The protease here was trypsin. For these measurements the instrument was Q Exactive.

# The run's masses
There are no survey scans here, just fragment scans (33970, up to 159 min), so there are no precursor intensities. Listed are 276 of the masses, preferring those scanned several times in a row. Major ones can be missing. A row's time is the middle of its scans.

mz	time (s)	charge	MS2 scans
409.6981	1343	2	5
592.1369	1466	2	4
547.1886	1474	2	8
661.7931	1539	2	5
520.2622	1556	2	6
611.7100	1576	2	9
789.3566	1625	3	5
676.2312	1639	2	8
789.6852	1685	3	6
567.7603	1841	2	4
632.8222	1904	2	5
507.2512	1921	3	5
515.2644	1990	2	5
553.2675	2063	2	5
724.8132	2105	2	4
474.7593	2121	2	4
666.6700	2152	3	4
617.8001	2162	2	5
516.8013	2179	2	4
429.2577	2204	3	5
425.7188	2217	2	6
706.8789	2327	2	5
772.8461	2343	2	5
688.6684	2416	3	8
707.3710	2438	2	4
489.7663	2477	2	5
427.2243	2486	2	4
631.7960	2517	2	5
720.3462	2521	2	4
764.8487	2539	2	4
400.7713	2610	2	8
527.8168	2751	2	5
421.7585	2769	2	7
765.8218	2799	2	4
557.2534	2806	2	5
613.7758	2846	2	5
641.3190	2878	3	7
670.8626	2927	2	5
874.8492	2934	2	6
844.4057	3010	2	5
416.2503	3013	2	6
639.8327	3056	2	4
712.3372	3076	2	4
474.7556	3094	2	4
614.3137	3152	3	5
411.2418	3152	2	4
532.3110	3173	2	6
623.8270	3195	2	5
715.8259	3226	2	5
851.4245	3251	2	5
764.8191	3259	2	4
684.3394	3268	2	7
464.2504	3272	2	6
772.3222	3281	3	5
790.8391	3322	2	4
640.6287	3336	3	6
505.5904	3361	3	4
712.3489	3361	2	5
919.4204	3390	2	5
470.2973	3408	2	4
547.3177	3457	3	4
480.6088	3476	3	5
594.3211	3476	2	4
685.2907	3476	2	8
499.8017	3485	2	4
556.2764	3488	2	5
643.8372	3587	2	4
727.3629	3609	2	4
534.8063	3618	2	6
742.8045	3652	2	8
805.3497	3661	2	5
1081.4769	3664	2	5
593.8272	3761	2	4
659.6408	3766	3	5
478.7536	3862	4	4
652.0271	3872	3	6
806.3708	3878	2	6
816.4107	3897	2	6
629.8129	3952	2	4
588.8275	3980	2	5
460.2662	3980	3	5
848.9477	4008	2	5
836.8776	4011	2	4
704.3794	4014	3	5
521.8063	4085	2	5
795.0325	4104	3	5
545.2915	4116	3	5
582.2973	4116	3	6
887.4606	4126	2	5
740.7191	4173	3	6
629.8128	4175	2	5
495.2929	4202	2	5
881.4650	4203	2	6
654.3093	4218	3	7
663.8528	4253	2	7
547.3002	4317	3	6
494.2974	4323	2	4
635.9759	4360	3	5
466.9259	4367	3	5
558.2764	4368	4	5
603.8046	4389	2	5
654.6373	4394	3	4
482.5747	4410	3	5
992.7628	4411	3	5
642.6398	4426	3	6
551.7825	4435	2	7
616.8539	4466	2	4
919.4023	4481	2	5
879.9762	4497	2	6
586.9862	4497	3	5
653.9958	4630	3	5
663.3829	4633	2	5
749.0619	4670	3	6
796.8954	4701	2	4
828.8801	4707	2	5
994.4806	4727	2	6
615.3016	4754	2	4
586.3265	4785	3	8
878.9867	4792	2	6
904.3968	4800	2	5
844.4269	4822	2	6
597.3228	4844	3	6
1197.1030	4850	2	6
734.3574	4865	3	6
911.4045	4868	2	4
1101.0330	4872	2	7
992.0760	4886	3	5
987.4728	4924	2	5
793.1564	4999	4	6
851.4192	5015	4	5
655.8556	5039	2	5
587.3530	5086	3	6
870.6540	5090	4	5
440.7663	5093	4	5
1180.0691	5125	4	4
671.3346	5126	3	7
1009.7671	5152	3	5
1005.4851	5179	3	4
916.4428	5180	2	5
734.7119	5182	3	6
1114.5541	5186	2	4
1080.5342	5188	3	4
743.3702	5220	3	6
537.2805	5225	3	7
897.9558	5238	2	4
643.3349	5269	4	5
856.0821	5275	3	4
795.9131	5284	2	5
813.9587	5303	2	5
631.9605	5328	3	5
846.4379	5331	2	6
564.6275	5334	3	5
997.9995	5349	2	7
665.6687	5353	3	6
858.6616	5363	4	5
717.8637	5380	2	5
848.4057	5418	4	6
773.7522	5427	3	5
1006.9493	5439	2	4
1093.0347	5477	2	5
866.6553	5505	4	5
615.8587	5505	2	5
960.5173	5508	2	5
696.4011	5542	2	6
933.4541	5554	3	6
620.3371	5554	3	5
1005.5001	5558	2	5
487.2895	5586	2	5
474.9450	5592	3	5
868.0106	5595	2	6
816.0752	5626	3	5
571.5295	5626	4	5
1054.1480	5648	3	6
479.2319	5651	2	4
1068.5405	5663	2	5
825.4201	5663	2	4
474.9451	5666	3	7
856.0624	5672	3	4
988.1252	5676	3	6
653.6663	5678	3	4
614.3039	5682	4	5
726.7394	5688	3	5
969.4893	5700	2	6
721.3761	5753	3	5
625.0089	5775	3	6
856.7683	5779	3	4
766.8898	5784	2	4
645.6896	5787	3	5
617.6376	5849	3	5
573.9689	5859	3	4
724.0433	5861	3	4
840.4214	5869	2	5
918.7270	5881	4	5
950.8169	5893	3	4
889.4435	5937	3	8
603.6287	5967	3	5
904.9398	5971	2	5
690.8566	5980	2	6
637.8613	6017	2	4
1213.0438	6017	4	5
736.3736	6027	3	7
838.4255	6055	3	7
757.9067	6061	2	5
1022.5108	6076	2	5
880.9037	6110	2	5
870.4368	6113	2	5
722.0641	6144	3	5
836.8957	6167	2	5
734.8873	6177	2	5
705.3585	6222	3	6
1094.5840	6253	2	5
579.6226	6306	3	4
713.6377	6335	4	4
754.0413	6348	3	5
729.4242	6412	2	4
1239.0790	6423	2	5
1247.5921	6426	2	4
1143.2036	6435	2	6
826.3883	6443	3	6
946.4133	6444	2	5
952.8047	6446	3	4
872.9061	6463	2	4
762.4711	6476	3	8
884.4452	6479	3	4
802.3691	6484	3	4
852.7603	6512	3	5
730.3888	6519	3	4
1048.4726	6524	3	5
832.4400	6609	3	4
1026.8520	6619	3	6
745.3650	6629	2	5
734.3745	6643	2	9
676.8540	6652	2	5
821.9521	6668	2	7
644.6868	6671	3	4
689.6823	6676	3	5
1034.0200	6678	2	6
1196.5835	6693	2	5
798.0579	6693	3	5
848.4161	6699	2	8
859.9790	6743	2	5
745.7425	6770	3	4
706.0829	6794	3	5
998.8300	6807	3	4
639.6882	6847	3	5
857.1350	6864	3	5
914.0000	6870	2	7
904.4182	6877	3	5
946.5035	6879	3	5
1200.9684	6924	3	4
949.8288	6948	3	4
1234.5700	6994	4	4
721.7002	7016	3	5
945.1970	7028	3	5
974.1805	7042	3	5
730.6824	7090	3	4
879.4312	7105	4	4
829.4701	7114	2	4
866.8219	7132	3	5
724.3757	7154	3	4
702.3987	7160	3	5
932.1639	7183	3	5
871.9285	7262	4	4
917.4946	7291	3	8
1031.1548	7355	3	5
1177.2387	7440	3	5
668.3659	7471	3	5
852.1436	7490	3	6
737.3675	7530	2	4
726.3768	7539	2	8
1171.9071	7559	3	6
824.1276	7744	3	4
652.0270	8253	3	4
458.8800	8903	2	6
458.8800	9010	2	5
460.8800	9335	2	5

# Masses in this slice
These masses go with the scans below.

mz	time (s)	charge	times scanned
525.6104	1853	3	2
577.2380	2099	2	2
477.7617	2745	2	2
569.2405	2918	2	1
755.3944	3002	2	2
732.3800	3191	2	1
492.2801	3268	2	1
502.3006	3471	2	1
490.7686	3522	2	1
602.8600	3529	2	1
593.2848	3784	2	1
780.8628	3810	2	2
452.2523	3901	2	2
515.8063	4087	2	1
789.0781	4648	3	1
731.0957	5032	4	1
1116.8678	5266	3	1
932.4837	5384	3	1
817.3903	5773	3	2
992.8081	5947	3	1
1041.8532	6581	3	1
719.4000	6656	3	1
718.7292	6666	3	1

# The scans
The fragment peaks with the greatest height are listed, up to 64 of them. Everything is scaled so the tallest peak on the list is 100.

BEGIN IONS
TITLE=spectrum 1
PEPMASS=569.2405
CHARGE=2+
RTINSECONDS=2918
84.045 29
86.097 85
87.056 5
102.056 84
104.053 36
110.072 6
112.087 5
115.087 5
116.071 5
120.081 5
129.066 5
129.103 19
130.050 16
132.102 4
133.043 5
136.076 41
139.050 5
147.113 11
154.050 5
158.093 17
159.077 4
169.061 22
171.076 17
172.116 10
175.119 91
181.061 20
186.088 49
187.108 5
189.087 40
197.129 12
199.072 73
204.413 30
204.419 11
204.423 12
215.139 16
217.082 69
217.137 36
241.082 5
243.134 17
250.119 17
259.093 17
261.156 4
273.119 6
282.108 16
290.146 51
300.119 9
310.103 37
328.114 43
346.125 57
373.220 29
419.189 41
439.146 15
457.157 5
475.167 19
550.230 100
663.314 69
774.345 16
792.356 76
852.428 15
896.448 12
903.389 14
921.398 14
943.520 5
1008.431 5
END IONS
Peak assignments:
84.045,immonium E-H2O
86.097,immonium L/I
102.056,a1
104.053,immonium M
112.087,immonium R-NH3
130.050,b1
158.093,y1-NH3
175.119,y1
189.087,a2
199.072,b2-H2O
215.139,int. EI-CO
217.082,b2
241.082,int. EE-H2O
243.134,int. EI
259.093,int. EE
273.119,y2-NH3
290.146,y2
328.114,b3-H2O
346.125,b3
419.189,y3
457.157,b4-H2O
475.167,b4
550.230,y4
663.314,y5
774.345,y6-H2O
792.356,y6
903.389,y7-H2O
921.398,y7
1008.431,y8
Candidate sequences:
1. (ac)-SSEEIMEDR | 0.99

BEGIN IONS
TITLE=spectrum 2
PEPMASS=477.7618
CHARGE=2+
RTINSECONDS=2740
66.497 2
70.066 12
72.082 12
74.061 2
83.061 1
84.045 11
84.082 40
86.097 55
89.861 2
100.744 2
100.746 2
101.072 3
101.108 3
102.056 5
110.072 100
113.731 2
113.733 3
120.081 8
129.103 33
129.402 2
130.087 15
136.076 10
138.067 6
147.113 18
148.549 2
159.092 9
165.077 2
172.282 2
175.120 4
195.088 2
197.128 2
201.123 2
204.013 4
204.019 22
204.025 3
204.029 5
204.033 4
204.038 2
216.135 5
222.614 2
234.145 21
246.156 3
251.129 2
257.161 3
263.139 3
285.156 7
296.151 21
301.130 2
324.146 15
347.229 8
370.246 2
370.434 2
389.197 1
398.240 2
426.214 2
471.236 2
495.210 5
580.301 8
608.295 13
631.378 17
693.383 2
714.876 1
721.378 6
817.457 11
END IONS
Peak assignments:
84.082,immonium K-NH3
86.097,immonium L/I
101.108,immonium K
110.072,immonium H
129.103,y1-H2O
130.087,y1-NH3
147.113,y1
159.092,immonium W
201.123,int. LS
216.135,y2-H2O
234.145,y2
285.156,int. GGGI
296.151,a2
301.130,int. WGG
324.146,b2
347.229,y3
495.210,b5
580.301,a6
608.295,b6
631.378,y7
693.383,a7
721.378,b7
817.457,y8
Candidate sequences:
1. HWGGGILSK | 0.99

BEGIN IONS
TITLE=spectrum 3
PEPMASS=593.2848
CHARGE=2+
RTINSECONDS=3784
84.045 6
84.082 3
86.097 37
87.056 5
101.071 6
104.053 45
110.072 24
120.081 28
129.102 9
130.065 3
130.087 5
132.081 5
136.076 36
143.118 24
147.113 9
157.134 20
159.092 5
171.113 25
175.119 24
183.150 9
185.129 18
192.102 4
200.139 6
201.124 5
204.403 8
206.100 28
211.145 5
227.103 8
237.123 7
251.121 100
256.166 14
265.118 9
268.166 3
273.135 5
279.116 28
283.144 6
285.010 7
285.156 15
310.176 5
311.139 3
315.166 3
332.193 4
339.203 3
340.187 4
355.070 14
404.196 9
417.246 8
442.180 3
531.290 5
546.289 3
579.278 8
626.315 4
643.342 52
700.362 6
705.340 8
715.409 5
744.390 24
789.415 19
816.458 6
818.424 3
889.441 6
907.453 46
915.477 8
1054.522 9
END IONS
Peak assignments:
84.045,immonium E-H2O
86.097,immonium L/I
104.053,immonium M
120.081,immonium F
136.076,immonium Y
175.119,y1
227.103,int. PE
237.123,int. YT-CO
251.121,a2
265.118,int. YT
279.116,b2
283.144,int. FY-CO
311.139,int. FY
340.187,int. PEI
417.246,y3
442.180,b3
546.289,y4
626.315,y5-NH3
643.342,y5
744.390,y6
889.441,y7-H2O
907.453,y7
1054.522,y8
Candidate sequences:
1. MFYTPEIER | 0.99

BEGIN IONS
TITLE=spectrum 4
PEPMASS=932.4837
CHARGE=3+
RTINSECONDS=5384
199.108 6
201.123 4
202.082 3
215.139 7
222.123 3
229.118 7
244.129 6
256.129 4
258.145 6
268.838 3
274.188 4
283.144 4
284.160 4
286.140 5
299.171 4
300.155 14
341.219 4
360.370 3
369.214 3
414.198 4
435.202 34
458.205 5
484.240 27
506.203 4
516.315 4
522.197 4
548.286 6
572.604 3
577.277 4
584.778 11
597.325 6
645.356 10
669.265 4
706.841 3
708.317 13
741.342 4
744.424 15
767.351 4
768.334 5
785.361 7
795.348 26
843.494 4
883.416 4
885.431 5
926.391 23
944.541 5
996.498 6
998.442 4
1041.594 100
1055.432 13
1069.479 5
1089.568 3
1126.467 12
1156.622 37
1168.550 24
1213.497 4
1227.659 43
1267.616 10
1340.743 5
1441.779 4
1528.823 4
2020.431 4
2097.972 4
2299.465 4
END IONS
Peak assignments:
199.108,int. PT
201.123,int. TV
215.139,int. TL
229.118,int. VE
244.129,int. DK
274.188,y2
286.140,int. LGD
299.171,b3
300.155,int. ELG
414.198,b4
516.315,y4
584.778,b11(2+)
645.356,y5
744.424,y6
843.494,y7
883.416,b8
944.541,y8
996.498,b9
1041.594,y9
1156.622,y10
1168.550,b11
1227.659,y11
1267.616,b12
1340.743,y12
1441.779,y13
1528.823,y14
Candidate sequences:
1. VAQDKPDELGDVSTLADPTVVEEIVR | 0.99

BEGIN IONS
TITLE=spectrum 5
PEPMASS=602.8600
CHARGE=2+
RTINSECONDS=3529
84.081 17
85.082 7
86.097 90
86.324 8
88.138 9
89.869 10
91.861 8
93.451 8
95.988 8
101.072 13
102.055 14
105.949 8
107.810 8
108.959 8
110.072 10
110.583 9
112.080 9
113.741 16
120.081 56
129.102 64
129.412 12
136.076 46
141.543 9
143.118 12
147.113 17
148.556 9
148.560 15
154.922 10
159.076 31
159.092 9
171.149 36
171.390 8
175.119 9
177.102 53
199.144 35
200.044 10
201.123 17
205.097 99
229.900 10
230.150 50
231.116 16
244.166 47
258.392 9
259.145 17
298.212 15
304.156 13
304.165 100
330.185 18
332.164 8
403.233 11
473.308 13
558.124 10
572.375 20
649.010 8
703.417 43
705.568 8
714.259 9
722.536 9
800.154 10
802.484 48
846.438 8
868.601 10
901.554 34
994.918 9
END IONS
Peak assignments:
84.081,immonium K-NH3
120.081,immonium F
129.102,y1-H2O
147.113,y1
177.102,a2
205.097,b2
244.166,y2
298.212,int. VVV
304.165,b3
330.185,int. VVM
332.164,int. MVT
403.233,b4
473.308,y4
572.375,y5
703.417,y6
802.484,y7
901.554,y8
Candidate sequences:
1. GFVVVMVTKPK | 0.99

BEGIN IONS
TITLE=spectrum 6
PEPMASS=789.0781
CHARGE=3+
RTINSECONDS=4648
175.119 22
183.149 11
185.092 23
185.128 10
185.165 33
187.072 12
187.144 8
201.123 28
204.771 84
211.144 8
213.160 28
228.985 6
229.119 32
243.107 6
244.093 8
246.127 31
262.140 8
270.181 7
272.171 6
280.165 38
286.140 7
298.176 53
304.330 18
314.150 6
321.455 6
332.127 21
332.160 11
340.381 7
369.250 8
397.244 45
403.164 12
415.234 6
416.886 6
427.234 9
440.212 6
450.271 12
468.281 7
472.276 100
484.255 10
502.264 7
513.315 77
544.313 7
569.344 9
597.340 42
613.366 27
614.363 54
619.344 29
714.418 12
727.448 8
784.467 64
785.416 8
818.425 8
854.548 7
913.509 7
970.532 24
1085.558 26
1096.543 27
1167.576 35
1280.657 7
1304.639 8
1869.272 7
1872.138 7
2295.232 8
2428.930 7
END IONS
Peak assignments:
175.119,y1
185.165,a2
213.160,b2
243.107,int. GAN
244.093,int. GEG
286.140,int. LDG
513.315,y4
597.340,y5-NH3
614.363,y5
727.448,y6
784.467,y7
913.509,y8
970.532,y9
1085.558,y10
1096.543,b10
1167.576,b11
1280.657,b12
Candidate sequences:
1. VLIEHGANFDALDGEGLTPLQR | 0.99

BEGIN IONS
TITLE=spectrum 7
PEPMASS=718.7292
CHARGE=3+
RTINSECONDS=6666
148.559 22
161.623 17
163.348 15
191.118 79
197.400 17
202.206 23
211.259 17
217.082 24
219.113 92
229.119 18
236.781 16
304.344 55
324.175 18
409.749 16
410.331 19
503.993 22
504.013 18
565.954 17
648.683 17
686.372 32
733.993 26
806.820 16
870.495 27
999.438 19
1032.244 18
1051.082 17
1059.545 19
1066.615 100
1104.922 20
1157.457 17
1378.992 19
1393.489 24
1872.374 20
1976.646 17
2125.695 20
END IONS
Peak assignments:
191.118,a2
219.113,b2
686.372,y5
870.495,y7
1066.615,y9
Candidate sequences:
1. FALEGLSEGLAPVLAHFNIR | 0.60
2. another sequence or form | 0.40

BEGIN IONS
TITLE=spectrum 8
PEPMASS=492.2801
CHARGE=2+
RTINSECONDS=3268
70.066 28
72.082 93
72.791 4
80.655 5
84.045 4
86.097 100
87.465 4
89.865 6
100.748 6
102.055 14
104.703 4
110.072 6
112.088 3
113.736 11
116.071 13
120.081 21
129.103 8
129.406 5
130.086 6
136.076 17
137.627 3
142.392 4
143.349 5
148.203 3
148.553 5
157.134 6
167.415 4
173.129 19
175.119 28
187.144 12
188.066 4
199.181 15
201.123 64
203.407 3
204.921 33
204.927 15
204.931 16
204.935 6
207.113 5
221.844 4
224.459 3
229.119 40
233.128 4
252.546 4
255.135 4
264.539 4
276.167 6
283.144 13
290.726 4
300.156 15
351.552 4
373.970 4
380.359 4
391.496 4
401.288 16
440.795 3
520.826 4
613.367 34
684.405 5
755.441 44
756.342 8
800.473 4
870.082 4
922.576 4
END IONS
Peak assignments:
70.066,immonium P
72.082,immonium V
84.045,immonium E-H2O
86.097,immonium L/I
102.055,immonium E
112.088,immonium R-NH3
175.119,y1
201.123,a2
229.119,b2
300.156,b3
401.288,y3
613.367,y5
684.405,y6
755.441,y7
Candidate sequences:
1. VEAAPDLLR | 0.60
2. another sequence or form | 0.40

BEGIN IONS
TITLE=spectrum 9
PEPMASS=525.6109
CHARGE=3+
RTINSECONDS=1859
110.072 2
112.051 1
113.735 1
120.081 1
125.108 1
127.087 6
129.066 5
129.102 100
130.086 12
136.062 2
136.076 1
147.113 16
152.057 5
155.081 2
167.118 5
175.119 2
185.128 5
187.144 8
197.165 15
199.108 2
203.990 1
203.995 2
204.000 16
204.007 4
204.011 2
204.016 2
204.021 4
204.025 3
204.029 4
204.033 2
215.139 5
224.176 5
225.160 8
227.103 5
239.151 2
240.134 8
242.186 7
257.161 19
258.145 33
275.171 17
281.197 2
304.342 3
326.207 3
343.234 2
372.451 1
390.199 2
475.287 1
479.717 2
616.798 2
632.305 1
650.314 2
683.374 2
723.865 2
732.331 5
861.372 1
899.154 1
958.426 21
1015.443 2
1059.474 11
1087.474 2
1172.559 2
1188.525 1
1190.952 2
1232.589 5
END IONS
Peak assignments:
129.102,y1-H2O
130.086,y1-NH3
136.076,immonium Y
147.113,y1
224.176,b2-H2O
225.160,b2-NH3
242.186,b2
257.161,y2-H2O
258.145,y2-NH3
275.171,y2
326.207,b3-NH3
343.234,b3
390.199,y3
616.798,y10(2+)
632.305,y5-H2O
650.314,y5
723.865,y12(2+)
1232.589,y10
Candidate sequences:
1. KLTPEERAPYDQK | 0.99

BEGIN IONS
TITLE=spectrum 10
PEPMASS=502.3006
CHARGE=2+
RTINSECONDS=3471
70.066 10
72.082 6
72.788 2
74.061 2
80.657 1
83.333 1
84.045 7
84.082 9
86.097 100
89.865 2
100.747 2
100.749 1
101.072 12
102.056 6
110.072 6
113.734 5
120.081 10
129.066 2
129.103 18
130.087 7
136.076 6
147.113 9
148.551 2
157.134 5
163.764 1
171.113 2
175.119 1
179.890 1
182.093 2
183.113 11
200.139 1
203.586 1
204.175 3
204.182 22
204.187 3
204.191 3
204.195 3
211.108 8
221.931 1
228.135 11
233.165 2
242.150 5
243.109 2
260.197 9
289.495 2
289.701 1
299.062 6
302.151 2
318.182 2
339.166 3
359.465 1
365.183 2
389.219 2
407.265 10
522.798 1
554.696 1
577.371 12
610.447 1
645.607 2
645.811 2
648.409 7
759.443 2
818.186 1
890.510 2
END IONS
Peak assignments:
84.045,immonium Q-NH3
84.082,immonium K-NH3
86.097,immonium L/I
101.072,immonium Q
120.081,immonium F
129.066,int. AG
129.103,y1-H2O
130.087,y1-NH3
147.113,y1
171.113,int. GI
200.139,a2
211.108,b2-NH3
228.135,b2
242.150,int. AGI
243.109,int. NQ
260.197,y2
318.182,int. GIF
339.166,b3-NH3
389.219,int. AGIF
407.265,y3
577.371,y5
648.409,y6
759.443,y7-NH3
890.510,y8
Candidate sequences:
1. LNQAGIFIK | 0.99

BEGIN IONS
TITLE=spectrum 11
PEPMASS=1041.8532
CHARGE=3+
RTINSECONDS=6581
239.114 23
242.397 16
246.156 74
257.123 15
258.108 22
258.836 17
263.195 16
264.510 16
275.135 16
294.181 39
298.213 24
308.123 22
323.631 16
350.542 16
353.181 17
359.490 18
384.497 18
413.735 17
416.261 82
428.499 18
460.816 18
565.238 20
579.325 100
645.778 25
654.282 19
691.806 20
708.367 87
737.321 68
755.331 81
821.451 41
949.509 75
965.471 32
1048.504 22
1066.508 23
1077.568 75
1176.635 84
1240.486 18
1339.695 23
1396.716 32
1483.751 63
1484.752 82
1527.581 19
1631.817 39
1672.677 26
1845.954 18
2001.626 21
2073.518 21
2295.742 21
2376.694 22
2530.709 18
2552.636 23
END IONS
Peak assignments:
239.114,b2
246.156,y2
257.123,int. QQ
258.108,int. QE
308.123,int. SGY
416.261,y4
565.238,b5-H2O
579.325,y5
654.282,b6
708.367,y6
737.321,b7-H2O
755.331,b7
821.451,y7
949.509,y8
965.471,b9
1048.504,b10-H2O
1066.508,b10
1077.568,y9
1176.635,y10
1339.695,y11
1396.716,y12
1483.751,y13
1484.752,y13 isotope
Candidate sequences:
1. THTQDATPITLGQEFSGYVQQIEYGIAR | 0.99

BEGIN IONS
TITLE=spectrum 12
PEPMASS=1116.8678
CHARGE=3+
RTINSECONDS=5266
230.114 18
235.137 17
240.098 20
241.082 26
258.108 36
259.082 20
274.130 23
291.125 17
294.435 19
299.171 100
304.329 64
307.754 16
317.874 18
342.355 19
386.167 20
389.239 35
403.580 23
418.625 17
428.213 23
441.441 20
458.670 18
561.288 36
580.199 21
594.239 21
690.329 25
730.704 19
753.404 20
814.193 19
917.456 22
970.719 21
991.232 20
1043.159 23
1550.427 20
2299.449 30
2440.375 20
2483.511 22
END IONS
Peak assignments:
299.171,b3
386.167,int. QEQ
389.239,y3
428.213,b4
561.288,y5
690.329,y6
917.456,y8
Candidate sequences:
1. AVQEQNNQLAIELDHEQDQLDQVEGDLEK | 0.60
2. another sequence or form | 0.40

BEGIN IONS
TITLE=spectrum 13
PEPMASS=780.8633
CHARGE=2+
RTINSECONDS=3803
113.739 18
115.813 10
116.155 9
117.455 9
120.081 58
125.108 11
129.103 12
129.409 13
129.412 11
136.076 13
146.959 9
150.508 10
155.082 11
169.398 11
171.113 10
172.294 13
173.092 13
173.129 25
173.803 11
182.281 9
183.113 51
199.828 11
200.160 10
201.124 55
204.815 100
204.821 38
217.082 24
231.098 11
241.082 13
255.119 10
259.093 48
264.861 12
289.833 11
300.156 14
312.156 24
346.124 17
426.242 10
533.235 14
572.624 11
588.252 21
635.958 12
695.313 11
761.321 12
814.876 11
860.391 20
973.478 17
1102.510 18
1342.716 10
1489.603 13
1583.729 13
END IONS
Peak assignments:
120.081,immonium F
173.129,a2
183.113,b2-H2O
201.124,b2
312.156,b3-H2O
346.124,int. SEE
533.235,y4
588.252,b5
761.321,y6
860.391,y7
973.478,y8
1102.510,y9
Candidate sequences:
1. LSEEEIVNNHETF | 0.99

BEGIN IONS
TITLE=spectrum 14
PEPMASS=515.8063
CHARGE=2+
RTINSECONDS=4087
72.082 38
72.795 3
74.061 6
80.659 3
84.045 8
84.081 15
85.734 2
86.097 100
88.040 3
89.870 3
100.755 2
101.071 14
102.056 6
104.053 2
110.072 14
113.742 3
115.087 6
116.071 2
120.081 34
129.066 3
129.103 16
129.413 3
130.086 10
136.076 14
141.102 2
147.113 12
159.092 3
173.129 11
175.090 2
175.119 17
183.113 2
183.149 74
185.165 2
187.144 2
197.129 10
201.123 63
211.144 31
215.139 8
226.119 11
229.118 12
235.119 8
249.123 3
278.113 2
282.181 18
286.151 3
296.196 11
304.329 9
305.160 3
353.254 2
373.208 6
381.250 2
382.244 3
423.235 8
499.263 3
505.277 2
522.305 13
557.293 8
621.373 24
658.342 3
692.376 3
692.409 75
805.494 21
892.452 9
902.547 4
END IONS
Peak assignments:
72.082,immonium V
74.061,immonium T
86.097,immonium L/I
101.071,a2
120.081,immonium F
129.066,b2
173.129,int. VT-CO
175.119,y1
183.113,int. VT-H2O
183.149,int. PL-CO
201.123,int. VT
211.144,int. PL
226.119,b3
249.123,int. TF
282.181,int. APL
305.160,y2-NH3
381.250,int. PLAV
423.235,y3
505.277,y4-NH3
522.305,y4
621.373,y5
692.409,y6
805.494,y7
902.547,y8
Candidate sequences:
1. GAPLAVVTFR | 0.99

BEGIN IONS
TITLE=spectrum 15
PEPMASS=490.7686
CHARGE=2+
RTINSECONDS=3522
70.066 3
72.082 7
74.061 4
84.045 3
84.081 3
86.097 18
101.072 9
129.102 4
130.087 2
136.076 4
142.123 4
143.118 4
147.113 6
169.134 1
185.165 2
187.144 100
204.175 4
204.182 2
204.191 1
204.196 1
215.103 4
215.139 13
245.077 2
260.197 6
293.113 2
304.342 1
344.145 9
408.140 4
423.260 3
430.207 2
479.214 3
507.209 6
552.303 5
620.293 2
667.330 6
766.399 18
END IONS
Peak assignments:
72.082,immonium V
74.061,a1
84.045,immonium E-H2O
84.081,immonium K-NH3
86.097,immonium L/I
129.102,y1-H2O
130.087,y1-NH3
136.076,immonium Y
147.113,y1
187.144,a2
215.103,int. VD
215.139,b2
245.077,int. DE
260.197,y2
293.113,int. EY
344.145,int. VDE
408.140,int. DEY
423.260,y3
507.209,int. VDEY
552.303,y4
667.330,y5
766.399,y6
Candidate sequences:
1. TIVDEYIK | 0.99

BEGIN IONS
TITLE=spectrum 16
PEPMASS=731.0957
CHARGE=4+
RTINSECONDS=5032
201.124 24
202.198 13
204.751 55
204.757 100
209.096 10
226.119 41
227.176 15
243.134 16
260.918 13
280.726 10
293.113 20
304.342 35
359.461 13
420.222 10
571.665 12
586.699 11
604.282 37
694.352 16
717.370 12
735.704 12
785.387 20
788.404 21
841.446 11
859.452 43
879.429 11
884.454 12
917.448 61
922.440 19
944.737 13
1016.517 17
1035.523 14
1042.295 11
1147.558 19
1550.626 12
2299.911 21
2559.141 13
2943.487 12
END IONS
Peak assignments:
226.119,b3-H2O
604.282,y4
717.370,y5
788.404,y6
917.448,y7
1016.517,y8
1147.558,y9
Candidate sequences:
1. ATATFFVSHQYTQYEMVQ(deam)ALYHER | 0.90

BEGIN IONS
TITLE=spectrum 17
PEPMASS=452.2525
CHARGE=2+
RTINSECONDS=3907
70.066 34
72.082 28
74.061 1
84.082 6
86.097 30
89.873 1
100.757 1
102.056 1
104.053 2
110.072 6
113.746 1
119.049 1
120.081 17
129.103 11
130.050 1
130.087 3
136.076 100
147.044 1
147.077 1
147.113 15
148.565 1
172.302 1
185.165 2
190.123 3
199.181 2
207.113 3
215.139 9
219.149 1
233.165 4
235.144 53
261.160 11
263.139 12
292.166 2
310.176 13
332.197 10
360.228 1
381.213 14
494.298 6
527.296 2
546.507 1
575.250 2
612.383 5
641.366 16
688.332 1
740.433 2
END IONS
Peak assignments:
72.082,immonium V
84.082,immonium K-NH3
86.097,immonium L/I
120.081,immonium F
129.103,y1-H2O
130.087,y1-NH3
136.076,immonium Y
147.113,y1
233.165,int. FL-CO
235.144,a2
261.160,int. FL
263.139,b2
292.166,y2-H2O
310.176,y2
332.197,int. FLA
360.228,int. VFL
381.213,y3
494.298,y4
641.366,y5
740.433,y6
Candidate sequences:
1. YVFLAYK | 0.99

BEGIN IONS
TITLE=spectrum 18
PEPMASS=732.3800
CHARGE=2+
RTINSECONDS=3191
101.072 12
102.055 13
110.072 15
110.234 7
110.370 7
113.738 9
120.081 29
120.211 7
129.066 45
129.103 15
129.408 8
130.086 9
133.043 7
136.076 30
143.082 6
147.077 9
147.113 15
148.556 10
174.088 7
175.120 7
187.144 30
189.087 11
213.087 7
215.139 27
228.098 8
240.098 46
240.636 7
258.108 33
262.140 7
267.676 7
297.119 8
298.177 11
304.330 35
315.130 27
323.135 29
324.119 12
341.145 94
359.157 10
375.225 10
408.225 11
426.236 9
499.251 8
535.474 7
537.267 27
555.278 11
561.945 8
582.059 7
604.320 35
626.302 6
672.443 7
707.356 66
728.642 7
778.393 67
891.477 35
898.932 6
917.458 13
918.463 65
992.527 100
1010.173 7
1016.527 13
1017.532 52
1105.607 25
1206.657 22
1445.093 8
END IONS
Peak assignments:
101.072,immonium Q
102.055,a1
129.066,int. AG
129.103,y1-H2O
130.086,y1-NH3
147.113,y1
187.144,int. TI-CO
189.087,int. ST
215.139,int. TI
240.098,b2-H2O
258.108,b2
262.140,y2
341.145,b3-H2O
359.157,b3
375.225,y3
555.278,b5-H2O
707.356,y7
778.393,y8
891.477,y9
992.527,y10
1105.607,y11
1206.657,y12
Candidate sequences:
1. EQTITIAGSSTLDK | 0.90

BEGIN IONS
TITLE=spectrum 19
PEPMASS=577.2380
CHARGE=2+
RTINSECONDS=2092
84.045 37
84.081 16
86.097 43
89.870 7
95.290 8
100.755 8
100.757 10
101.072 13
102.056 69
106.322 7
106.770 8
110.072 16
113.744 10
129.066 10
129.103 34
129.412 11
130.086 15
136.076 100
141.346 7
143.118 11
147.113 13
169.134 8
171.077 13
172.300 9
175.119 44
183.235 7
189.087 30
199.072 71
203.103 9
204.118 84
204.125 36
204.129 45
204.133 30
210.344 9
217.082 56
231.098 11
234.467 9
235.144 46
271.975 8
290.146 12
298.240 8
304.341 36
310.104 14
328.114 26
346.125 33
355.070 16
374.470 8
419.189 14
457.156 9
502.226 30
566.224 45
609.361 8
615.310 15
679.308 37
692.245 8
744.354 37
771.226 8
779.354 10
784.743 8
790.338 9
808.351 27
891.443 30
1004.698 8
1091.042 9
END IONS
Compared with scan 1, the neutral mass is about 16.00 Da heavier. The peaks in common include that scan's b2, b3, y1, y2 and y3. Shifted by that mass: that scan's y4 to 566.224, y5 to 679.308, y6 to 808.351.
Peak assignments:
84.045,immonium E-H2O
86.097,immonium L/I
102.056,a1
175.119,y1
189.087,a2
199.072,b2-H2O
217.082,b2
290.146,y2
328.114,b3-H2O
346.125,b3
419.189,y3
457.156,b4-H2O
502.226,y4-CH4SO
566.224,y4
615.310,y5-CH4SO
679.308,y5
744.354,y6-CH4SO
790.338,y6-H2O
808.351,y6
Candidate sequences:
1. (ac)-SSEEIM(ox)EDR | 0.99

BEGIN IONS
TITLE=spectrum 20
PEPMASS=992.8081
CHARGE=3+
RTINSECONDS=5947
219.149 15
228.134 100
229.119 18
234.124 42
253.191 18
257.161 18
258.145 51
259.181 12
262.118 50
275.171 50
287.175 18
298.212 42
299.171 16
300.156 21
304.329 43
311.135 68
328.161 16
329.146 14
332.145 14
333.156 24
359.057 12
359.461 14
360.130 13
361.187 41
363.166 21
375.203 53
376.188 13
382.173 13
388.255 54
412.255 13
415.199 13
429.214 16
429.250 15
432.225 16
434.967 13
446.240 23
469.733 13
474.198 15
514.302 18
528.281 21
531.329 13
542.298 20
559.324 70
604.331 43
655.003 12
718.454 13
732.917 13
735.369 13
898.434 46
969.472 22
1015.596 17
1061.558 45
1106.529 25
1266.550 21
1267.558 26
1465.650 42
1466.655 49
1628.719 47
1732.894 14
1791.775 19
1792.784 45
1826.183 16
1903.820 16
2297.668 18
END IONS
Peak assignments:
257.161,y2-H2O
258.145,y2-NH3
275.171,y2
298.212,b3
300.156,int. VEA
311.135,int. EAQ-H2O
328.161,int. QAQ
329.146,int. EAQ
361.187,int. NFV
363.166,int. AQY
375.203,int. LNF
376.188,int. FVE
388.255,y3
412.255,b4
531.329,a5
542.298,b5-NH3
559.324,b5
604.331,y5
735.369,y6
898.434,y7
969.472,y8
1106.529,y9
1266.550,y10
1267.558,y10 isotope
1465.650,y12
1466.655,y12 isotope
1628.719,y13
1791.775,y14
Candidate sequences:
1. ALLNFVEAQAQYYAQC(cam)HAYMTDLQK | 0.99

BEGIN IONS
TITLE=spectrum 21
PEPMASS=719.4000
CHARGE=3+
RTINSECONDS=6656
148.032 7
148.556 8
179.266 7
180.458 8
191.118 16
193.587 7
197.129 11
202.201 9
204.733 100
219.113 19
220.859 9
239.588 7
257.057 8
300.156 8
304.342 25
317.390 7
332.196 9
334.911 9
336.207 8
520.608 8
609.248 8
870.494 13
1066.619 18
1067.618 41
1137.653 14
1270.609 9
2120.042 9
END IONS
Peak assignments:
191.118,a2
219.113,b2
300.156,int. LEG
332.196,b3
870.494,y7
1066.619,y9
1067.618,y9 isotope
1137.653,y10
Candidate sequences:
1. FALEGLSEGLAPVLAHFNIR as its M+2 isotope | 0.90

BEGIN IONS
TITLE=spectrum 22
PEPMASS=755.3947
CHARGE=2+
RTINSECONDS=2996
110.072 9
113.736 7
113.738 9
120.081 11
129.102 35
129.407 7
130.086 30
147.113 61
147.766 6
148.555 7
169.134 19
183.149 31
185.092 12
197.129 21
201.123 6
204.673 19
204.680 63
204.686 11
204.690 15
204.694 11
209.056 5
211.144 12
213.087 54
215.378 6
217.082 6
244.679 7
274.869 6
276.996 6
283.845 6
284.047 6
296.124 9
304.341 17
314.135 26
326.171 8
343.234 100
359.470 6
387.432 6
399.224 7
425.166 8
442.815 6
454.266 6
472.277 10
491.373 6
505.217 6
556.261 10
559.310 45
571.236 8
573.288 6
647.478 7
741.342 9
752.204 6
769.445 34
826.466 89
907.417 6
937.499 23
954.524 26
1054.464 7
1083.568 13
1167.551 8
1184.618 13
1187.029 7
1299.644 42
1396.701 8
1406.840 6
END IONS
Peak assignments:
129.102,y1-H2O
130.086,y1-NH3
147.113,y1
169.134,int. PV-CO
183.149,a2
185.092,int. PD-CO
197.129,int. PV
201.123,int. IS
211.144,b2
213.087,int. PD
217.082,int. DT
296.124,int. PDT-H2O
314.135,int. PDT
326.171,b3
343.234,y3
454.266,y4-H2O
472.277,y4
556.261,b5
559.310,y5
571.236,int. PDTEQ
741.342,b7
769.445,y7
826.466,y8
937.499,y9-NH3
954.524,y9
1083.568,y10
1167.551,b11
1184.618,y11
1299.644,y12
1396.701,y13
Candidate sequences:
1. LPDTEQGPISEPVK | 0.99

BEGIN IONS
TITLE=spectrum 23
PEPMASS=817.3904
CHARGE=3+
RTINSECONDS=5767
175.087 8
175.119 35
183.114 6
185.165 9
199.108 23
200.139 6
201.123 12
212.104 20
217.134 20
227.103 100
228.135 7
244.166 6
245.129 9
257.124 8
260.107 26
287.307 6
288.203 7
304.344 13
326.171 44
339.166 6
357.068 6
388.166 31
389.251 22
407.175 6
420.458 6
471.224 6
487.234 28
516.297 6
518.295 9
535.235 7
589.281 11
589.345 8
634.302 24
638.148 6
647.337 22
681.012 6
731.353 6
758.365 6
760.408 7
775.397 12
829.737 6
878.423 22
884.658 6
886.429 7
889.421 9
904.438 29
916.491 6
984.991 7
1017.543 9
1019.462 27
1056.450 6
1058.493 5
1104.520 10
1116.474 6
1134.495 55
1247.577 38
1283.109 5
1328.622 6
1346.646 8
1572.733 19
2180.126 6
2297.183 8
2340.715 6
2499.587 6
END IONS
Peak assignments:
175.119,y1
199.108,int. PE-CO
200.139,int. QV-CO
217.134,int. FP-CO
227.103,int. PE
228.135,int. QV
245.129,int. FP
257.124,int. QQ
260.107,b2
288.203,y2
326.171,int. PEV
388.166,b3
389.251,y3
471.224,int. PFPE
487.234,b4
518.295,y4
634.302,b5
647.337,y5
731.353,b6
758.365,y6-NH3
775.397,y6
878.423,b7
886.429,y7-H2O
904.438,y7
1019.462,y8
1104.520,b9
1116.474,y9-H2O
1134.495,y9
1247.577,y10
1328.622,y11-H2O
1346.646,y11
1572.733,y13
Candidate sequences:
1. MQQVFPFPEVLDDEQEETLR | 0.99

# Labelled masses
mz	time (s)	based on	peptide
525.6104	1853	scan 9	KLTPEERAPYDQK
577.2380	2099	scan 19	(ac)-SSEEIM(ox)EDR
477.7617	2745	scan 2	HWGGGILSK
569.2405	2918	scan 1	(ac)-SSEEIMEDR
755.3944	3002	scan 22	LPDTEQGPISEPVK
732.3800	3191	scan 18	EQTITIAGSSTLDK
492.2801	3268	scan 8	VEAAPDLLR (uncertain)
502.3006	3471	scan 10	LNQAGIFIK
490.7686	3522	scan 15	TIVDEYIK
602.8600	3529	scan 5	GFVVVMVTKPK
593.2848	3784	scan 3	MFYTPEIER
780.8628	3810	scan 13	LSEEEIVNNHETF
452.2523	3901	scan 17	YVFLAYK
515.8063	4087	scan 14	GAPLAVVTFR
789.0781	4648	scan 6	VLIEHGANFDALDGEGLTPLQR
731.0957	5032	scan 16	ATATFFVSHQYTQYEMVQ(deam)ALYHER
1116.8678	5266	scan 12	AVQEQNNQLAIELDHEQDQLDQVEGDLEK (uncertain)
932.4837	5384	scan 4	VAQDKPDELGDVSTLADPTVVEEIVR
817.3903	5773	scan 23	MQQVFPFPEVLDDEQEETLR
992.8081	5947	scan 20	ALLNFVEAQAQYYAQC(cam)HAYMTDLQK
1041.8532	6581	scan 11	THTQDATPITLGQEFSGYVQQIEYGIAR
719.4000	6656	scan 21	FALEGLSEGLAPVLAHFNIR as its M+2 isotope
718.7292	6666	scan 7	FALEGLSEGLAPVLAHFNIR (uncertain)